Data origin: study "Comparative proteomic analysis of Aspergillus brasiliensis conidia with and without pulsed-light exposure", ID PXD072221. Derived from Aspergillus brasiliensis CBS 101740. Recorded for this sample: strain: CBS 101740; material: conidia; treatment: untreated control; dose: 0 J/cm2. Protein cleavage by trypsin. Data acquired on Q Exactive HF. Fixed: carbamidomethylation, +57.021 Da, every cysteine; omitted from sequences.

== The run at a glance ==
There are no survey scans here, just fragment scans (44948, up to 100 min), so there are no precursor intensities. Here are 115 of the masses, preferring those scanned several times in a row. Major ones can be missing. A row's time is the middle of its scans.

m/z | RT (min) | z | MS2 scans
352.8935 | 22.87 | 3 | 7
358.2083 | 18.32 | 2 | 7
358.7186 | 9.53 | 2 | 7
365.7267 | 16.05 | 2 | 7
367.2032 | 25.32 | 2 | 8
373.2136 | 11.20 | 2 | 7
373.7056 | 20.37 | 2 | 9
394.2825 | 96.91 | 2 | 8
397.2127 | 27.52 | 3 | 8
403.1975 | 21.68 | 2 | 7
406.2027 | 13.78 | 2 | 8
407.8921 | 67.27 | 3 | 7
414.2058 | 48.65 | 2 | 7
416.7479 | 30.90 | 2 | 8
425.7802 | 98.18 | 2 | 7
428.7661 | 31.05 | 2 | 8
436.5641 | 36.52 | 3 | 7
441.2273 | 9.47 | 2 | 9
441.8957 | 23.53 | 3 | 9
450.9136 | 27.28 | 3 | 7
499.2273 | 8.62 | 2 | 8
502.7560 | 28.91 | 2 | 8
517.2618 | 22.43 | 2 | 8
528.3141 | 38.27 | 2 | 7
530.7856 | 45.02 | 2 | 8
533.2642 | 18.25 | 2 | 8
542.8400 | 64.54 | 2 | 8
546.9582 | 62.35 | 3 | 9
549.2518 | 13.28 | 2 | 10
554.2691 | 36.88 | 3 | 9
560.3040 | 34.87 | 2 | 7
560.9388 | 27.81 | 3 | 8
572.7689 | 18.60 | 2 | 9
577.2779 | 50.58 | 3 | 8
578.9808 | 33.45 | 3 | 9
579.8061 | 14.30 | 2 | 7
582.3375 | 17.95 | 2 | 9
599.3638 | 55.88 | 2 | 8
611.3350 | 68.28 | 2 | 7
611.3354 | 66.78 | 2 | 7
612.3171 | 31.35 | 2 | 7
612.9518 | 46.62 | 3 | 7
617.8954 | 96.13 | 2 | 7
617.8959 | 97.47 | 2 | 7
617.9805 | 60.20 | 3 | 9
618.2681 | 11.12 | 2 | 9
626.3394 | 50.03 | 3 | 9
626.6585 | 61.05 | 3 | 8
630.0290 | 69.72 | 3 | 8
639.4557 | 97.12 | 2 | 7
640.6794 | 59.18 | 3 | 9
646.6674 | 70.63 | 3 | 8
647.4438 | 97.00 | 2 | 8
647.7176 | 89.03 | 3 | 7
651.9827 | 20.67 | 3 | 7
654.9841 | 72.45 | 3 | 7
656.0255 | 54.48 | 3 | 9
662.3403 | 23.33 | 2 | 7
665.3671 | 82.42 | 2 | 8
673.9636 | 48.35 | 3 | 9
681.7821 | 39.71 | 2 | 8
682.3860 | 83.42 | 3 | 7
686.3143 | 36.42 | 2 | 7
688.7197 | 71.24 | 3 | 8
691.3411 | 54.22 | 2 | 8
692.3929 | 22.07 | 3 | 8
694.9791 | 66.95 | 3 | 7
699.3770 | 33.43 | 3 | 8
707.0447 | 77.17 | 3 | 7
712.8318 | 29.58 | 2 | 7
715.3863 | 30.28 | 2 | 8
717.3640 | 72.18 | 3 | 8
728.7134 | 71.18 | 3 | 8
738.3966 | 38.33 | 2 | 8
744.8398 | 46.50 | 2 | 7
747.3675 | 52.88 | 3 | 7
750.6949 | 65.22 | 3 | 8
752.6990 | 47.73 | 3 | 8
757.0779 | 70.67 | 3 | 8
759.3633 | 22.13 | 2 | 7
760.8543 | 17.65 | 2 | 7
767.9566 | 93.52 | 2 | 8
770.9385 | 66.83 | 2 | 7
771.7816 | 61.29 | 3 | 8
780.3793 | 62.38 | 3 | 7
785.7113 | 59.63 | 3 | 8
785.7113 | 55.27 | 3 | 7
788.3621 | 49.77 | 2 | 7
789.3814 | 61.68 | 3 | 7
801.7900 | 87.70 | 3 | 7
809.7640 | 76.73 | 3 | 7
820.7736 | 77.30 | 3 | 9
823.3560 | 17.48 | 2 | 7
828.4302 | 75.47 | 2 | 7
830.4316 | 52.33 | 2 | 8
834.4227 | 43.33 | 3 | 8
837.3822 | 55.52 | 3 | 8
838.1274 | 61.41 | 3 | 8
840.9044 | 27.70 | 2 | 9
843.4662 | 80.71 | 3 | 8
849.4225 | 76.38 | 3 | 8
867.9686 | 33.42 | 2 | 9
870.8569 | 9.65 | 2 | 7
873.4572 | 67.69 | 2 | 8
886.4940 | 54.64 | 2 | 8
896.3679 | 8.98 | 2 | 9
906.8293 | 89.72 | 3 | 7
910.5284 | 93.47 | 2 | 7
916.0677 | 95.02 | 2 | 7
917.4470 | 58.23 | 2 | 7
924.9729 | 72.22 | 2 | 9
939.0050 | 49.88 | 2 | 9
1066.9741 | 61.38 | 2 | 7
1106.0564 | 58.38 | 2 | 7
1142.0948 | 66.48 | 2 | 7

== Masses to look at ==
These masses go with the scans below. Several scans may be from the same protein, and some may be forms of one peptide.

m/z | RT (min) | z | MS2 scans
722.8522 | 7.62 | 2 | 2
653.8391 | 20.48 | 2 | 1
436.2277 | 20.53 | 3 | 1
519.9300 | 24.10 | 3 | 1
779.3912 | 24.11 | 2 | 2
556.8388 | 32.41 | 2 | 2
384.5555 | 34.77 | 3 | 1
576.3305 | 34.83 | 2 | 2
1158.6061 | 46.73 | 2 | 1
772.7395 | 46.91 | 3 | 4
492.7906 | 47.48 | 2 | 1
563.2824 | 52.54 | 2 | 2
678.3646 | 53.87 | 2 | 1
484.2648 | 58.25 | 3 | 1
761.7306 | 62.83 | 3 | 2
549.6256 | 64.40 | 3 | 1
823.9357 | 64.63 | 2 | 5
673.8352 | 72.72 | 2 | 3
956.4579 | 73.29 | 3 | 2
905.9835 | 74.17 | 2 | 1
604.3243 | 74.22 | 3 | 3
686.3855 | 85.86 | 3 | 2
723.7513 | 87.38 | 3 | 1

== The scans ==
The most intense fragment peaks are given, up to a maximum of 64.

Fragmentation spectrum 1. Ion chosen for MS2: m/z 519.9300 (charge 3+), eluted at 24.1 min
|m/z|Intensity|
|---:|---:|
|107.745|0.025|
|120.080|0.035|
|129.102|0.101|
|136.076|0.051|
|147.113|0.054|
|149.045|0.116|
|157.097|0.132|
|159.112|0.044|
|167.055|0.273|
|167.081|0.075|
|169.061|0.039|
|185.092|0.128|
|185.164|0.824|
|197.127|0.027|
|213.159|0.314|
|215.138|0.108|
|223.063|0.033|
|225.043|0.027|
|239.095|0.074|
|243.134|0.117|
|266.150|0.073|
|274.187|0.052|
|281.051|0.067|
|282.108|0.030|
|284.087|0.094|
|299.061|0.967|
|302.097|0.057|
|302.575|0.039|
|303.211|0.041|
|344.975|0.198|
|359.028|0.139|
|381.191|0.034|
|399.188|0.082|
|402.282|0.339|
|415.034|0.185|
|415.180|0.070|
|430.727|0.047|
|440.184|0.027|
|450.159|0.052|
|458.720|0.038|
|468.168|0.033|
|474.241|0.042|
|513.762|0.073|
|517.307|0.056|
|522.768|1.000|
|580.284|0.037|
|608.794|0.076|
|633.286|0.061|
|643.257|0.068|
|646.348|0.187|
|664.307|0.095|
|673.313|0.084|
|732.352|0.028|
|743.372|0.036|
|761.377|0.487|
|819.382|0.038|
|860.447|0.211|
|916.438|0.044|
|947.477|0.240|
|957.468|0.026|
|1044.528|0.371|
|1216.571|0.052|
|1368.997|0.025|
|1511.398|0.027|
Hits:
1. VLEGDPSVDEDVRK	near certain
Peak assignments: 129.102: y1-H2O | 147.113: y1 | 157.097: int(PS-CO) | 167.081: int(PS-H2O) | 185.092: int(PS) | 185.164: a2 | 213.159: b2 | 215.138: int(LE-CO) | 243.134: int(LE) | 284.087: int(EGD-H2O) | 302.097: int(EGD) | 303.211: y2 | 381.191: y6++ | 399.188: int(DPSV) | 402.282: y3 | 415.180: int(LEGD) | 430.727: y7++ | 474.241: y8++ | 513.762: y9-H2O++ | 517.307: y4 | 522.768: y9++ | 580.284: y10++ | 608.794: y11++ | 643.257: int(PSVDED) | 646.348: y5 | 664.307: y12-H2O++ | 673.313: y12++ | 743.372: y6-H2O | 761.377: y6 | 860.447: y7 | 947.477: y8 | 1044.528: y9 | 1216.571: y11

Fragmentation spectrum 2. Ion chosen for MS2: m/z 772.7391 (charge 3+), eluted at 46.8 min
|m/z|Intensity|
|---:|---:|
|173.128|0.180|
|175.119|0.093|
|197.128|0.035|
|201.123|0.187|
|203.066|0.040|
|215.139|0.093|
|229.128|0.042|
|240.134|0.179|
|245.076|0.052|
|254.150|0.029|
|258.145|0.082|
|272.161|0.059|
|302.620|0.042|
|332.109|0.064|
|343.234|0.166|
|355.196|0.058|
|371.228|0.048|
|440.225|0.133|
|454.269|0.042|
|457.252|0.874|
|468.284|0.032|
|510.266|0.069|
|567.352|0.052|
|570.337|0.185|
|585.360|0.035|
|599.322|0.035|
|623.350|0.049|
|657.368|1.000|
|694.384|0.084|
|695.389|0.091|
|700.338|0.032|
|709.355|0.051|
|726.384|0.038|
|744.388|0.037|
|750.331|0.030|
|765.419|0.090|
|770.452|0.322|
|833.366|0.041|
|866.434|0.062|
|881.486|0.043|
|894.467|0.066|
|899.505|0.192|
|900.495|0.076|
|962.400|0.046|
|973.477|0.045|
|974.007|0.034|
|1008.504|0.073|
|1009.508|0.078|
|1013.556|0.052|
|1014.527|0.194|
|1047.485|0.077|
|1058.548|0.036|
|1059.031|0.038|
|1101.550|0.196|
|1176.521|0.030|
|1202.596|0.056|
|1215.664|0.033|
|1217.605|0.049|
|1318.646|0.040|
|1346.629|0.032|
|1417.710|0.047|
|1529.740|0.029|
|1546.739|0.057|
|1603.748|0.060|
Hits:
1. VTGITIKGENTTSDEISIPNAR	near certain
Peak assignments: 173.128: a2 | 175.119: y1 | 197.128: int(IT-H2O) | 201.123: b2 | 203.066: int(SD) | 215.139: int(IT) | 229.128: y4++ | 240.134: b3-H2O | 245.076: int(DE) | 254.150: int(TGI-H2O) | 258.145: b3 | 272.161: int(TGI) | 332.109: int(SDE) | 343.234: a4 | 371.228: b4 | 440.225: y4-NH3 | 454.269: b5-H2O | 457.252: y4 | 567.352: b6-H2O | 570.337: y5 | 585.360: b6 | 599.322: b12-H2O++ | 657.368: y6 | 700.338: y13-H2O++ | 709.355: b14++ | 770.452: y7 | 866.434: y16++ | 881.486: y8-H2O | 899.505: b9 | 973.477: y18++ | 1013.556: b10 | 1014.527: y9 | 1058.548: y20++ | 1101.550: y10 | 1202.596: y11 | 1215.664: b12 | 1417.710: b14 | 1529.740: b15-NH3 | 1546.739: b15 | 1603.748: y15

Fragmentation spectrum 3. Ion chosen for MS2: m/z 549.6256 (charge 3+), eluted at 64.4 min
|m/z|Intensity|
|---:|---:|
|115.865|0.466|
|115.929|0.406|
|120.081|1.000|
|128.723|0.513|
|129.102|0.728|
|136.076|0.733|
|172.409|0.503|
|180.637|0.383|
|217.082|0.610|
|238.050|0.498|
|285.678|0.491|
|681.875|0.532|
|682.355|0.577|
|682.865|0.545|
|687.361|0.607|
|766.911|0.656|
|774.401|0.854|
Hits:
1. SEVFPTIVSPSDQLK	toss-up
Peak assignments: 120.081: imm. F | 129.102: y1-H2O | 217.082: b2 | 687.361: y6 | 774.401: b7

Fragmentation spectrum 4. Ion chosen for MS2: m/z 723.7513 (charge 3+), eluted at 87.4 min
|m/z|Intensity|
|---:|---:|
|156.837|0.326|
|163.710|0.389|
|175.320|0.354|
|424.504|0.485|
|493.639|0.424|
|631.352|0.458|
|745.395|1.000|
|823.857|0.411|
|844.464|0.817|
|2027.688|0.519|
Hits:
1. KAVVILEMIQTVVNGISQAR	toss-up
Peak assignments: 631.352: y6 | 745.395: y7 | 844.464: y8

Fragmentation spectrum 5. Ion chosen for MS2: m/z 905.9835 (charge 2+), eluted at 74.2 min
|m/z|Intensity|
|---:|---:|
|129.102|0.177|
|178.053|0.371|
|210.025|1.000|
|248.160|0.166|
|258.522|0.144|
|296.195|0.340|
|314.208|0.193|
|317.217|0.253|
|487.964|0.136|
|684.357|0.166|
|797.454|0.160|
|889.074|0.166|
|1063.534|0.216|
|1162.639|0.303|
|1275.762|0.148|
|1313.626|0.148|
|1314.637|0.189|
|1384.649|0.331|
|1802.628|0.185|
Hits: unidentified

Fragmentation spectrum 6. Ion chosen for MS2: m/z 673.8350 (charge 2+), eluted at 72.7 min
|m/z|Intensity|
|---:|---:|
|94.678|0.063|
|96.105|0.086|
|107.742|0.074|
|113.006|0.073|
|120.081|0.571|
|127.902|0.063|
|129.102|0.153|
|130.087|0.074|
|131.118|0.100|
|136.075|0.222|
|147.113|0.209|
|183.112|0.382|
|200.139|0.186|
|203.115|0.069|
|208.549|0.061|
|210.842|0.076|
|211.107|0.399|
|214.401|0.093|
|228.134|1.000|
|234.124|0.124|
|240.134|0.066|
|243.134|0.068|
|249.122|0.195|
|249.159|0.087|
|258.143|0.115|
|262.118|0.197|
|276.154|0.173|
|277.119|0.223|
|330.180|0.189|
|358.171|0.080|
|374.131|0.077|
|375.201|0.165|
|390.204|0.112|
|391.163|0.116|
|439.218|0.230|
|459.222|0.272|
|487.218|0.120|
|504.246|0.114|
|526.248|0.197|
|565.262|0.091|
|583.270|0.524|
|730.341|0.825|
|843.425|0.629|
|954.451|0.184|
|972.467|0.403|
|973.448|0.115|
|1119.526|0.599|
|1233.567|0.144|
Hits:
1. LNFELFGSYEK	near certain
Peak assignments: 120.081: imm. F | 129.102: y1-H2O | 130.087: y1-NH3 | 136.075: imm. Y | 147.113: y1 | 200.139: a2 | 211.107: b2-NH3 | 228.134: b2 | 234.124: int(NF-CO) | 243.134: int(EL) | 249.122: int(FE-CO) | 258.143: y2-H2O | 262.118: int(NF) | 276.154: y2 | 277.119: int(FE) | 358.171: b3-NH3 | 375.201: b3 | 390.204: int(FEL) | 391.163: int(NFE) | 439.218: y3 | 487.218: b4-NH3 | 504.246: b4 | 526.248: y4 | 565.262: y5-H2O | 583.270: y5 | 730.341: y6 | 843.425: y7 | 954.451: y8-H2O | 972.467: y8 | 1119.526: y9 | 1233.567: y10

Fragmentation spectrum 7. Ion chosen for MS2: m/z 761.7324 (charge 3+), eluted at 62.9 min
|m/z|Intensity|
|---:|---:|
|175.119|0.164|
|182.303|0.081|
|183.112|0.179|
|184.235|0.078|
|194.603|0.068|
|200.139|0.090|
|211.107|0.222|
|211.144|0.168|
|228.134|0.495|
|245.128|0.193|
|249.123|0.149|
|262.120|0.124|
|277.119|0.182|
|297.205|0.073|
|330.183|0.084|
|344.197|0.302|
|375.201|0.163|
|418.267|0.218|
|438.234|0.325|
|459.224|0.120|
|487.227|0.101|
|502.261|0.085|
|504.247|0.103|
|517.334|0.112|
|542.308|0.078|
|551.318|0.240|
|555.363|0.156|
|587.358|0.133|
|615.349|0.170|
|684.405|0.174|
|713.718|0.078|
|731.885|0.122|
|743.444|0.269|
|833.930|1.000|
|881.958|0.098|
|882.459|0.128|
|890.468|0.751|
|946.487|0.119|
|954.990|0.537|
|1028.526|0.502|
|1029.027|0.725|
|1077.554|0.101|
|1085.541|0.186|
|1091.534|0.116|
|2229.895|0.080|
Against scan 6, the neutral mass is about 936.52 Da heavier. The peaks in common include that scan's b2, b3 and b4.
Hits:
1. LNFELFGSYEKRDEGPILR	near certain
Peak assignments: 175.119: y1 | 200.139: a2 | 211.107: b2-NH3 | 211.144: int(PI) | 228.134: b2 | 249.123: int(FE-CO) | 262.120: int(NF) | 277.119: int(FE) | 375.201: b3 | 487.227: b4-NH3 | 504.247: b4 | 542.308: y9++ | 555.363: y5 | 684.405: y6 | 731.885: y12++ | 833.930: y14++ | 881.958: y15-NH3++ | 882.459: y15-NH3++ iso1 | 890.468: y15++ | 946.487: y16-NH3++ | 954.990: y16++ | 1028.526: y17++ | 1029.027: y17++ iso1 | 1085.541: y18++

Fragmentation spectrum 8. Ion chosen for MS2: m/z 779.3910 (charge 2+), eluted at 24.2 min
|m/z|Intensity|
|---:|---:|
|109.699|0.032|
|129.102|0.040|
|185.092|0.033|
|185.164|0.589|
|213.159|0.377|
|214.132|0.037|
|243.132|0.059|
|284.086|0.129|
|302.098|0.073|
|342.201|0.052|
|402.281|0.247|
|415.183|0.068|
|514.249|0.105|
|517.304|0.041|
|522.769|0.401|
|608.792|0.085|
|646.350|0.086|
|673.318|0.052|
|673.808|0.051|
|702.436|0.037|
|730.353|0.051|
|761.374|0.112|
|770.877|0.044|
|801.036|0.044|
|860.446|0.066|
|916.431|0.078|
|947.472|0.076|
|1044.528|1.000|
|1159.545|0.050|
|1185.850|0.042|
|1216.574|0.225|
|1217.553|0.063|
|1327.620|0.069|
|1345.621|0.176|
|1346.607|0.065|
Same neutral mass as scan 1, in a different charge state and at about the same time. Shared peaks include that scan's y6, y7, y8, y9, y9++, y11, y11++ and y12++.
Hits:
1. VLEGDPSVDEDVRK	near certain
Peak assignments: 129.102: y1-H2O | 185.092: int(PS) | 185.164: a2 | 213.159: b2 | 243.132: int(LE) | 284.086: int(EGD-H2O) | 302.098: int(EGD) | 342.201: b3 | 402.281: y3 | 415.183: int(LEGD) | 514.249: b5 | 517.304: y4 | 522.769: y9++ | 608.792: y11++ | 646.350: y5 | 673.318: y12++ | 761.374: y6 | 770.877: precursor-NH3++ | 860.446: y7 | 947.472: y8 | 1044.528: y9 | 1159.545: y10 | 1216.574: y11 | 1327.620: y12-H2O | 1345.621: y12

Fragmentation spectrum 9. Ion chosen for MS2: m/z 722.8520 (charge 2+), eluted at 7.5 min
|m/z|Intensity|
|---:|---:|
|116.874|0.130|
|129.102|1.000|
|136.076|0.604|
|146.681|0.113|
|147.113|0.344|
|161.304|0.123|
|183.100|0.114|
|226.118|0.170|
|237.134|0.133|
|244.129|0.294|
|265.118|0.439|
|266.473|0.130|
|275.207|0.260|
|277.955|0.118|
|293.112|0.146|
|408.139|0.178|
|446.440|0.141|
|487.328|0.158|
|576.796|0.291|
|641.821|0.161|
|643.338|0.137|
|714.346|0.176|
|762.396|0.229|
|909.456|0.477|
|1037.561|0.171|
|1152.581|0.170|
Hits:
1. YEDKFTEQEKK	near certain
Peak assignments: 129.102: y1-H2O | 136.076: imm. Y | 147.113: y1 | 244.129: int(DK) | 265.118: a2 | 275.207: y2 | 293.112: b2 | 408.139: b3 | 576.796: y9++ | 643.338: y5-H2O | 762.396: y6 | 909.456: y7 | 1037.561: y8 | 1152.581: y9

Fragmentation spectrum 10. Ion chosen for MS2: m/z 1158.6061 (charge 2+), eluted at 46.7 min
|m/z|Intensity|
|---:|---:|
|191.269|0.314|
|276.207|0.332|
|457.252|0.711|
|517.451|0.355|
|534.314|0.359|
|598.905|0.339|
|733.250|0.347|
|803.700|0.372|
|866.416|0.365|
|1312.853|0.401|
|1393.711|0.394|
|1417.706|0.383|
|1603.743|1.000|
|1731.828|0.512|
Same neutral mass as scan 2, in a different charge state and at about the same time. Shared peaks include that scan's b14, y4, y15 and y16++.
Hits:
1. VTGITIKGENTTSDEISIPNAR	toss-up
Peak assignments: 457.252: y4 | 866.416: y16++ | 1417.706: b14 | 1603.743: y15 | 1731.828: y16

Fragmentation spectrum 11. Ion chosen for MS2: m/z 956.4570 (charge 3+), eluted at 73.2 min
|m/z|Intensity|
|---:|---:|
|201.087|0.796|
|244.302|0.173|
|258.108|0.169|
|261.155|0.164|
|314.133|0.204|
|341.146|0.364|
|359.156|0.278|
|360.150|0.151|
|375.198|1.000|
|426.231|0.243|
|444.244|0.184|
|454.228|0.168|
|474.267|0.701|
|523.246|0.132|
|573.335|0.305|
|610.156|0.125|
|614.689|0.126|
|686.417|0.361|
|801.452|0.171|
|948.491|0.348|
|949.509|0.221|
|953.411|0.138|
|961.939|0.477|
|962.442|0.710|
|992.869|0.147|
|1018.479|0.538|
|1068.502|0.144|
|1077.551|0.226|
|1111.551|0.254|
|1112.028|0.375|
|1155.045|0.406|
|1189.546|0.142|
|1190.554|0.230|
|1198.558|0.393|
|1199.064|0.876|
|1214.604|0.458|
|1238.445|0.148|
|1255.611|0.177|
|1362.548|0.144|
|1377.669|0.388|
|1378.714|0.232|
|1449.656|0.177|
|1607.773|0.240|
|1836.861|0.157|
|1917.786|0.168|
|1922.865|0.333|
Hits: no reliable match

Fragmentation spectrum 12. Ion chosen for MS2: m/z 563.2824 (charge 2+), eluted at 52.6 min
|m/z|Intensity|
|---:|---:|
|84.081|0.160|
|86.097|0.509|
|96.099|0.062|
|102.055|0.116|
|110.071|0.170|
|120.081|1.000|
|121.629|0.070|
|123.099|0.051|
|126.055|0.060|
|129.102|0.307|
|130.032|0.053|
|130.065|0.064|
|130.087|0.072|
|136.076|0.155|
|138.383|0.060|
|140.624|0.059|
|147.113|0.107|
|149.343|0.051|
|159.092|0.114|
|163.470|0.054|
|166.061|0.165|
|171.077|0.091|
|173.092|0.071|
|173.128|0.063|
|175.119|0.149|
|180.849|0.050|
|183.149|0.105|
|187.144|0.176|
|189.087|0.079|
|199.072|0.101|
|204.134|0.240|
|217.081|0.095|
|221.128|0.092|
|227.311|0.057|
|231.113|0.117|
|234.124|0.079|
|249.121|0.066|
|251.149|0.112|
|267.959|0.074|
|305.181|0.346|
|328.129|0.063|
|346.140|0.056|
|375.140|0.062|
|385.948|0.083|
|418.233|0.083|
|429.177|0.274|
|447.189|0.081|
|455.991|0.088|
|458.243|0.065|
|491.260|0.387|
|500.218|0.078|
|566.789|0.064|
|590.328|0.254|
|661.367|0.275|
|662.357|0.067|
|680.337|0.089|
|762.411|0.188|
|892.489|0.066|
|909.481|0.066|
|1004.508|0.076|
Hits:
1. ESFTAVWTGK	near certain
Peak assignments: 84.081: imm. K-NH3 | 102.055: a1 | 120.081: imm. F | 129.102: y1-H2O | 130.087: y1-NH3 | 147.113: y1 | 159.092: imm. W | 173.092: int(TA) | 189.087: a2 | 199.072: b2-H2O | 204.134: y2 | 217.081: b2 | 221.128: int(FT-CO) | 231.113: int(FT-H2O) | 249.121: int(FT) | 305.181: y3 | 346.140: b3-H2O | 447.189: b4-H2O | 491.260: y4 | 590.328: y5 | 661.367: y6 | 762.411: y7 | 909.481: y8

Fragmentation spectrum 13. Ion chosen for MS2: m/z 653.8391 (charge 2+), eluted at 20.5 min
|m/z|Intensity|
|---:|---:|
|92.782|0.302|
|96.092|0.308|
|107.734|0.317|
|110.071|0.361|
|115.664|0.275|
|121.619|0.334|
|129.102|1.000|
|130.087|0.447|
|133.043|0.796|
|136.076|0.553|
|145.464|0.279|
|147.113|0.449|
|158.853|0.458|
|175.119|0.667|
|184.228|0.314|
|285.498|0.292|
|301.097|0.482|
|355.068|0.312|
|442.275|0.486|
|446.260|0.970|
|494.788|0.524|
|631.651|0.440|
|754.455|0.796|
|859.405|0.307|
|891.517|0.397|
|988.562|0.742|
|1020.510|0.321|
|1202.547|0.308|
Hits:
1. ASCPHAQIGPLR	very likely
Peak assignments: 110.071: imm. H | 133.043: imm. C(cam) | 175.119: y1 | 301.097: b3-H2O | 442.275: y4 | 446.260: y8++ | 494.788: y9++ | 754.455: y7 | 891.517: y8 | 988.562: y9

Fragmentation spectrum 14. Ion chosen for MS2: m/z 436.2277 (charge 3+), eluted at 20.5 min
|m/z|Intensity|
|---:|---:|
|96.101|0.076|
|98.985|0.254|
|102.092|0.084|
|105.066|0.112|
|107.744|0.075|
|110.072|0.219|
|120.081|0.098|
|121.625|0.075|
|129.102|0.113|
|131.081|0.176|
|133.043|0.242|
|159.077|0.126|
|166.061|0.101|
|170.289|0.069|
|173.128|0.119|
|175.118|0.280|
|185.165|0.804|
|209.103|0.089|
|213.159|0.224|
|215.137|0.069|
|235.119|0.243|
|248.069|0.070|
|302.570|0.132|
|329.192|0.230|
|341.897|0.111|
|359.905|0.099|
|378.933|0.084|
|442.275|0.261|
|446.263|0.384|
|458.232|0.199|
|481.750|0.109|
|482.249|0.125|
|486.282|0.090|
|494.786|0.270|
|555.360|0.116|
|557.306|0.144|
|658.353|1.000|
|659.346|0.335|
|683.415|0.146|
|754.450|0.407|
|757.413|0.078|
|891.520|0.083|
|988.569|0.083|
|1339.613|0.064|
The same neutral mass as scan 13, at another charge and at about the same time. Shared peaks include scan 13's y1, y4, y7, y8, y8++, y9 and y9++.
Hits:
1. ASCPHAQIGPLR	near certain
Peak assignments: 110.072: imm. H | 131.081: a2 | 133.043: imm. C(cam) | 159.077: b2 | 175.118: y1 | 442.275: y4 | 446.263: y8++ | 486.282: y9-NH3++ | 494.786: y9++ | 555.360: y5 | 683.415: y6 | 754.450: y7 | 891.520: y8 | 988.569: y9
Probably mixed in: IVTVEGPR, 2+, precursor 435.76. Ions: 213.159: b2 | 329.192: y3 | 458.232: y4 | 557.306: y5 | 658.353: y6 | 757.413: y7

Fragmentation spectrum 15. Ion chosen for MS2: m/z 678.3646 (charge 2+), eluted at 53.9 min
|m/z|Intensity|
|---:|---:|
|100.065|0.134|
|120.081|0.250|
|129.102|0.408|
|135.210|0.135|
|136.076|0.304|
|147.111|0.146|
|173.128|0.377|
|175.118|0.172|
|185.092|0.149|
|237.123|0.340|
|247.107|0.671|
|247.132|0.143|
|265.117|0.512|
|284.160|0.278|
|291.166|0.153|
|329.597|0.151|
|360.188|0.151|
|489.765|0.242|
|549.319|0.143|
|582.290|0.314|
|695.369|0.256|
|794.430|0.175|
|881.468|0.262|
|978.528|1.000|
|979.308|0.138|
Hits:
1. YTIPSVIYQSGK	near certain
Peak assignments: 129.102: y1-H2O | 136.076: imm. Y | 147.111: y1 | 185.092: int(PS) | 237.123: a2 | 247.107: b2-H2O | 265.117: b2 | 284.160: int(PSV) | 291.166: y3 | 360.188: b3-H2O | 489.765: y9++ | 582.290: y5 | 695.369: y6 | 794.430: y7 | 881.468: y8 | 978.528: y9

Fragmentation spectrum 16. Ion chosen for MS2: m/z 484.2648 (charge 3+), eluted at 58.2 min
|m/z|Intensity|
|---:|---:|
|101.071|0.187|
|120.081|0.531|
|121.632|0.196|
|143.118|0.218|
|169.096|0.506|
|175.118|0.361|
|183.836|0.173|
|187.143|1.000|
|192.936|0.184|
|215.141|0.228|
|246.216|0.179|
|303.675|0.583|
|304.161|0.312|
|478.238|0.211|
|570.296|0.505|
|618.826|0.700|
Hits:
1. TLPAISFDGFARR	very likely
Peak assignments: 120.081: imm. F | 169.096: int(PA) | 175.118: y1 | 187.143: a2 | 215.141: b2 | 303.675: y5++ | 478.238: y8++ | 570.296: y10++ | 618.826: y11++

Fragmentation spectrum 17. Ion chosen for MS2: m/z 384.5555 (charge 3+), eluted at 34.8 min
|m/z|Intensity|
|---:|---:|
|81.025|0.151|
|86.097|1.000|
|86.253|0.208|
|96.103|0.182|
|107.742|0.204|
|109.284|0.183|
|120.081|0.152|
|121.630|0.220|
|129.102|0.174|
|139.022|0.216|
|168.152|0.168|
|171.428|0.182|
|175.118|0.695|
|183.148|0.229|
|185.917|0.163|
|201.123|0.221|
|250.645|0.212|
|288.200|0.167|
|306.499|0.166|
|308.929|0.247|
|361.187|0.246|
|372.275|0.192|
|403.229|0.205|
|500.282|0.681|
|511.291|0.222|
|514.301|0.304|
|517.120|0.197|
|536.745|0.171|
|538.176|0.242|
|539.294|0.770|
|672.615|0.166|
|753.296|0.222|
Hits:
1. RLPDGIPLDR	very likely
Peak assignments: 86.097: imm. L/I | 175.118: y1 | 250.645: y4++ | 403.229: y3 | 500.282: y4 | 539.294: b5

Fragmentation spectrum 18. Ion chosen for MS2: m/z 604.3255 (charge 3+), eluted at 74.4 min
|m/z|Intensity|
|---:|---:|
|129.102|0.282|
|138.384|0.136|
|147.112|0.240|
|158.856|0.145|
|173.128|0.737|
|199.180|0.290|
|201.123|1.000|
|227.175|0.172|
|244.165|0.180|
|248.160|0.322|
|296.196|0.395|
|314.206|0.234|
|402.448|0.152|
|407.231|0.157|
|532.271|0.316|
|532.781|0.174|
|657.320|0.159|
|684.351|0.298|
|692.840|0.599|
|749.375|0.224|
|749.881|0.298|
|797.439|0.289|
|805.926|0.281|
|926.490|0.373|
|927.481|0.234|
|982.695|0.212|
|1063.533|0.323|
Hits: no confident match

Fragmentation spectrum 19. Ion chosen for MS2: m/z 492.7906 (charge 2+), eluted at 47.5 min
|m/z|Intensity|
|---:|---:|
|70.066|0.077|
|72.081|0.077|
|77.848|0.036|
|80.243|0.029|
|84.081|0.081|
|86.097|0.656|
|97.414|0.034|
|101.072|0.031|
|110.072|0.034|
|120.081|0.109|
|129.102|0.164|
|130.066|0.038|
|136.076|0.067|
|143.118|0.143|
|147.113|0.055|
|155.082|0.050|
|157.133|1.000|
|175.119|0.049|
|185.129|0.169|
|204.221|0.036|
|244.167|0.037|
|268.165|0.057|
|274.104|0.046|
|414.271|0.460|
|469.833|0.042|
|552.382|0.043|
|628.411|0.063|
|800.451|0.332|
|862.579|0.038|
Hits:
1. AIGDTLPGLK	very likely
Peak assignments: 70.066: imm. P | 84.081: imm. K-NH3 | 86.097: imm. L/I | 129.102: y1-H2O | 147.113: y1 | 155.082: int(PG) | 157.133: a2 | 185.129: b2 | 268.165: int(LPG) | 274.104: int(GDT) | 414.271: y4 | 800.451: y8

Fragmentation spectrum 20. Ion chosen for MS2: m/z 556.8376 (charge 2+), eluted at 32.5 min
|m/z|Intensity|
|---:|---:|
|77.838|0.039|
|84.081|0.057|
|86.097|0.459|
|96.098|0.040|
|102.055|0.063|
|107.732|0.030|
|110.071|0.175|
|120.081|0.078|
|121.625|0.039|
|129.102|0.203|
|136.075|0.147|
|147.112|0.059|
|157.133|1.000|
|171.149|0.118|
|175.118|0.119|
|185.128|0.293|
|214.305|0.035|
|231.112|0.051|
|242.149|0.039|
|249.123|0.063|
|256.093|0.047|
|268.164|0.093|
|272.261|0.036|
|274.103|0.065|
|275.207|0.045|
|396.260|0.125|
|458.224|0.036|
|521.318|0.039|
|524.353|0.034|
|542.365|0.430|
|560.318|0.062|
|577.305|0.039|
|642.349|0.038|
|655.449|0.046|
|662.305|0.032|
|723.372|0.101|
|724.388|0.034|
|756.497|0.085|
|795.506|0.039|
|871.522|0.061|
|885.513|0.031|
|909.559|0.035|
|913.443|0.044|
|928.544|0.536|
Against scan 19, this peptide measures about 128.09 Da heavier. Recurring here: that scan's b2 and y1. Moved by the same mass: scan 19's y4 to 542.365 (y5 here), y8 to 928.544 (y9 here).
Hits:
1. AIGDTLPGLKK	near certain
Peak assignments: 84.081: imm. K-NH3 | 86.097: imm. L/I | 129.102: y1-H2O | 147.112: y1 | 157.133: a2 | 185.128: b2 | 242.149: b3 | 256.093: int(GDT-H2O) | 268.164: int(LPG) | 274.103: int(GDT) | 275.207: y2 | 396.260: int(PGLK) | 458.224: b5 | 521.318: y10++ | 542.365: y5 | 655.449: y6 | 756.497: y7 | 871.522: y8 | 928.544: y9

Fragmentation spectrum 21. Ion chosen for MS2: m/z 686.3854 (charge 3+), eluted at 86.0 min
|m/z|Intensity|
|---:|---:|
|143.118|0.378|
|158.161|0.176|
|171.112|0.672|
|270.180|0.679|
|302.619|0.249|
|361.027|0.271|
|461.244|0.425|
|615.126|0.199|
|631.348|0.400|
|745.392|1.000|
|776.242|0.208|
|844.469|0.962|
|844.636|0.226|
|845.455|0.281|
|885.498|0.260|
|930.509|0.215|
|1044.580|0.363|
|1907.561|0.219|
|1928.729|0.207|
Hits:
1. AVVILEM[Oxidation]IQTVVNGISQAR	very likely
Peak assignments: 143.118: a2 | 171.112: b2 | 270.180: b3 | 461.244: y4 | 631.348: y6 | 745.392: y7 | 844.469: y8 | 885.498: b8 | 1044.580: y10

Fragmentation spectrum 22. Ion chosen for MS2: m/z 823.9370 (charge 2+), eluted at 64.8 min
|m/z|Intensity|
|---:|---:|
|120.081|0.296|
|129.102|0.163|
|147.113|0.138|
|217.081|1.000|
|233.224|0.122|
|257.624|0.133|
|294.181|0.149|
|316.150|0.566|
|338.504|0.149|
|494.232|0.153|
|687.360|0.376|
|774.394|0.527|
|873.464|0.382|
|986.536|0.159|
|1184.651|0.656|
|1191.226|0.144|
Hits:
1. SEVFPTIVSPSDQLK	near certain
Peak assignments: 120.081: imm. F | 129.102: y1-H2O | 147.113: y1 | 217.081: b2 | 316.150: b3 | 687.360: y6 | 774.394: b7 | 873.464: b8 | 986.536: y9 | 1184.651: y11

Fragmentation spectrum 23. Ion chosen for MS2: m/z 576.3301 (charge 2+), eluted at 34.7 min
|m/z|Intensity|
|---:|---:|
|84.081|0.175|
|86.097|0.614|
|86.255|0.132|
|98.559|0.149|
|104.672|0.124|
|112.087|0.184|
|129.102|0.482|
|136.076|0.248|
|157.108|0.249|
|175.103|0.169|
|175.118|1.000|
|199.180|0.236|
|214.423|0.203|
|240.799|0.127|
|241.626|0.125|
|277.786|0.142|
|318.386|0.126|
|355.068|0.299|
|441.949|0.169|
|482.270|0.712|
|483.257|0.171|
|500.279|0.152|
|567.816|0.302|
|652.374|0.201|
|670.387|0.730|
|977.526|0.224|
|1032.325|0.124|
Hits:
1. RLPDGIPLDR	very likely
Peak assignments: 86.097: imm. L/I | 112.087: imm. R-NH3 | 157.108: y1-H2O | 175.118: y1 | 482.270: b4 | 483.257: y4-NH3 | 500.279: y4 | 567.816: precursor-NH3++ | 652.374: b6 | 670.387: y6 | 977.526: b9

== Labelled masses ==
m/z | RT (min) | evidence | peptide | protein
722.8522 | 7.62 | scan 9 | YEDKFTEQEKK | Uncharacterized protein (A0A1L9UUE7)
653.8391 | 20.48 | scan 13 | ASCPHAQIGPLR | Uncharacterized protein (A0A1L9UUE7)
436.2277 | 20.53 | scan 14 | ASCPHAQIGPLR | Uncharacterized protein (A0A1L9UUE7)
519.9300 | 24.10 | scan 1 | VLEGDPSVDEDVRK | Uncharacterized protein (A0A1L9UUE7)
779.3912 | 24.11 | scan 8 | VLEGDPSVDEDVRK | Uncharacterized protein (A0A1L9UUE7)
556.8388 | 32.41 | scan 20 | AIGDTLPGLKK | Uncharacterized protein (A0A1L9UUE7)
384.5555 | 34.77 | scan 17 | RLPDGIPLDR | Uncharacterized protein (A0A1L9UUE7)
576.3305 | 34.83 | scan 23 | RLPDGIPLDR | Uncharacterized protein (A0A1L9UUE7)
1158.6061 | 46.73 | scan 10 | VTGITIKGENTTSDEISIPNAR (uncertain) | Uncharacterized protein (A0A1L9UUE7), if the peptide is right
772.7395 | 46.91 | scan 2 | VTGITIKGENTTSDEISIPNAR | Uncharacterized protein (A0A1L9UUE7)
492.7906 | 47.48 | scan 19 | AIGDTLPGLK | Uncharacterized protein (A0A1L9UUE7)
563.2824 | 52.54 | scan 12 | ESFTAVWTGK | Uncharacterized protein (A0A1L9UUE7)
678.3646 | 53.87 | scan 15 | YTIPSVIYQSGK | Uncharacterized protein (A0A1L9UUE7)
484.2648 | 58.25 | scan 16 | TLPAISFDGFARR | Uncharacterized protein (A0A1L9UUE7)
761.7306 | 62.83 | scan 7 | LNFELFGSYEKRDEGPILR | Uncharacterized protein (A0A1L9UUE7)
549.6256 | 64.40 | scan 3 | SEVFPTIVSPSDQLK (uncertain) | Uncharacterized protein (A0A1L9UUE7), if the peptide is right
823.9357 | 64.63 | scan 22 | SEVFPTIVSPSDQLK | Uncharacterized protein (A0A1L9UUE7)
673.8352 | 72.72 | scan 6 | LNFELFGSYEK | Uncharacterized protein (A0A1L9UUE7)
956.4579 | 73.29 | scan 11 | unknown | -
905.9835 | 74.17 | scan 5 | unknown | -
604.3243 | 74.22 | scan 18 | unknown | -
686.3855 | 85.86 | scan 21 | AVVILEM[Oxidation]IQTVVNGISQAR | Uncharacterized protein (A0A1L9UUE7)
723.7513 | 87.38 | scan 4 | KAVVILEMIQTVVNGISQAR (uncertain) | Uncharacterized protein (A0A1L9UUE7), if the peptide is right

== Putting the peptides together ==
- Scans 1, 2, 6, 7, 8, 9, 12, 13, 14, 15, 16, 17, 19, 20, 21, 22 and 23: 14 peptides of Uncharacterized protein (ASPBRDRAFT_193969, A0A1L9UUE7). These scans cover residues 18-30, 448-459, 561-594, 602-611, 1041-1051, 1191-1204, 1277-1287, 1324-1342, 1573-1606 and 1690-1699 of its 1728 residues. Scans 3, 4 and 10 may belong here too.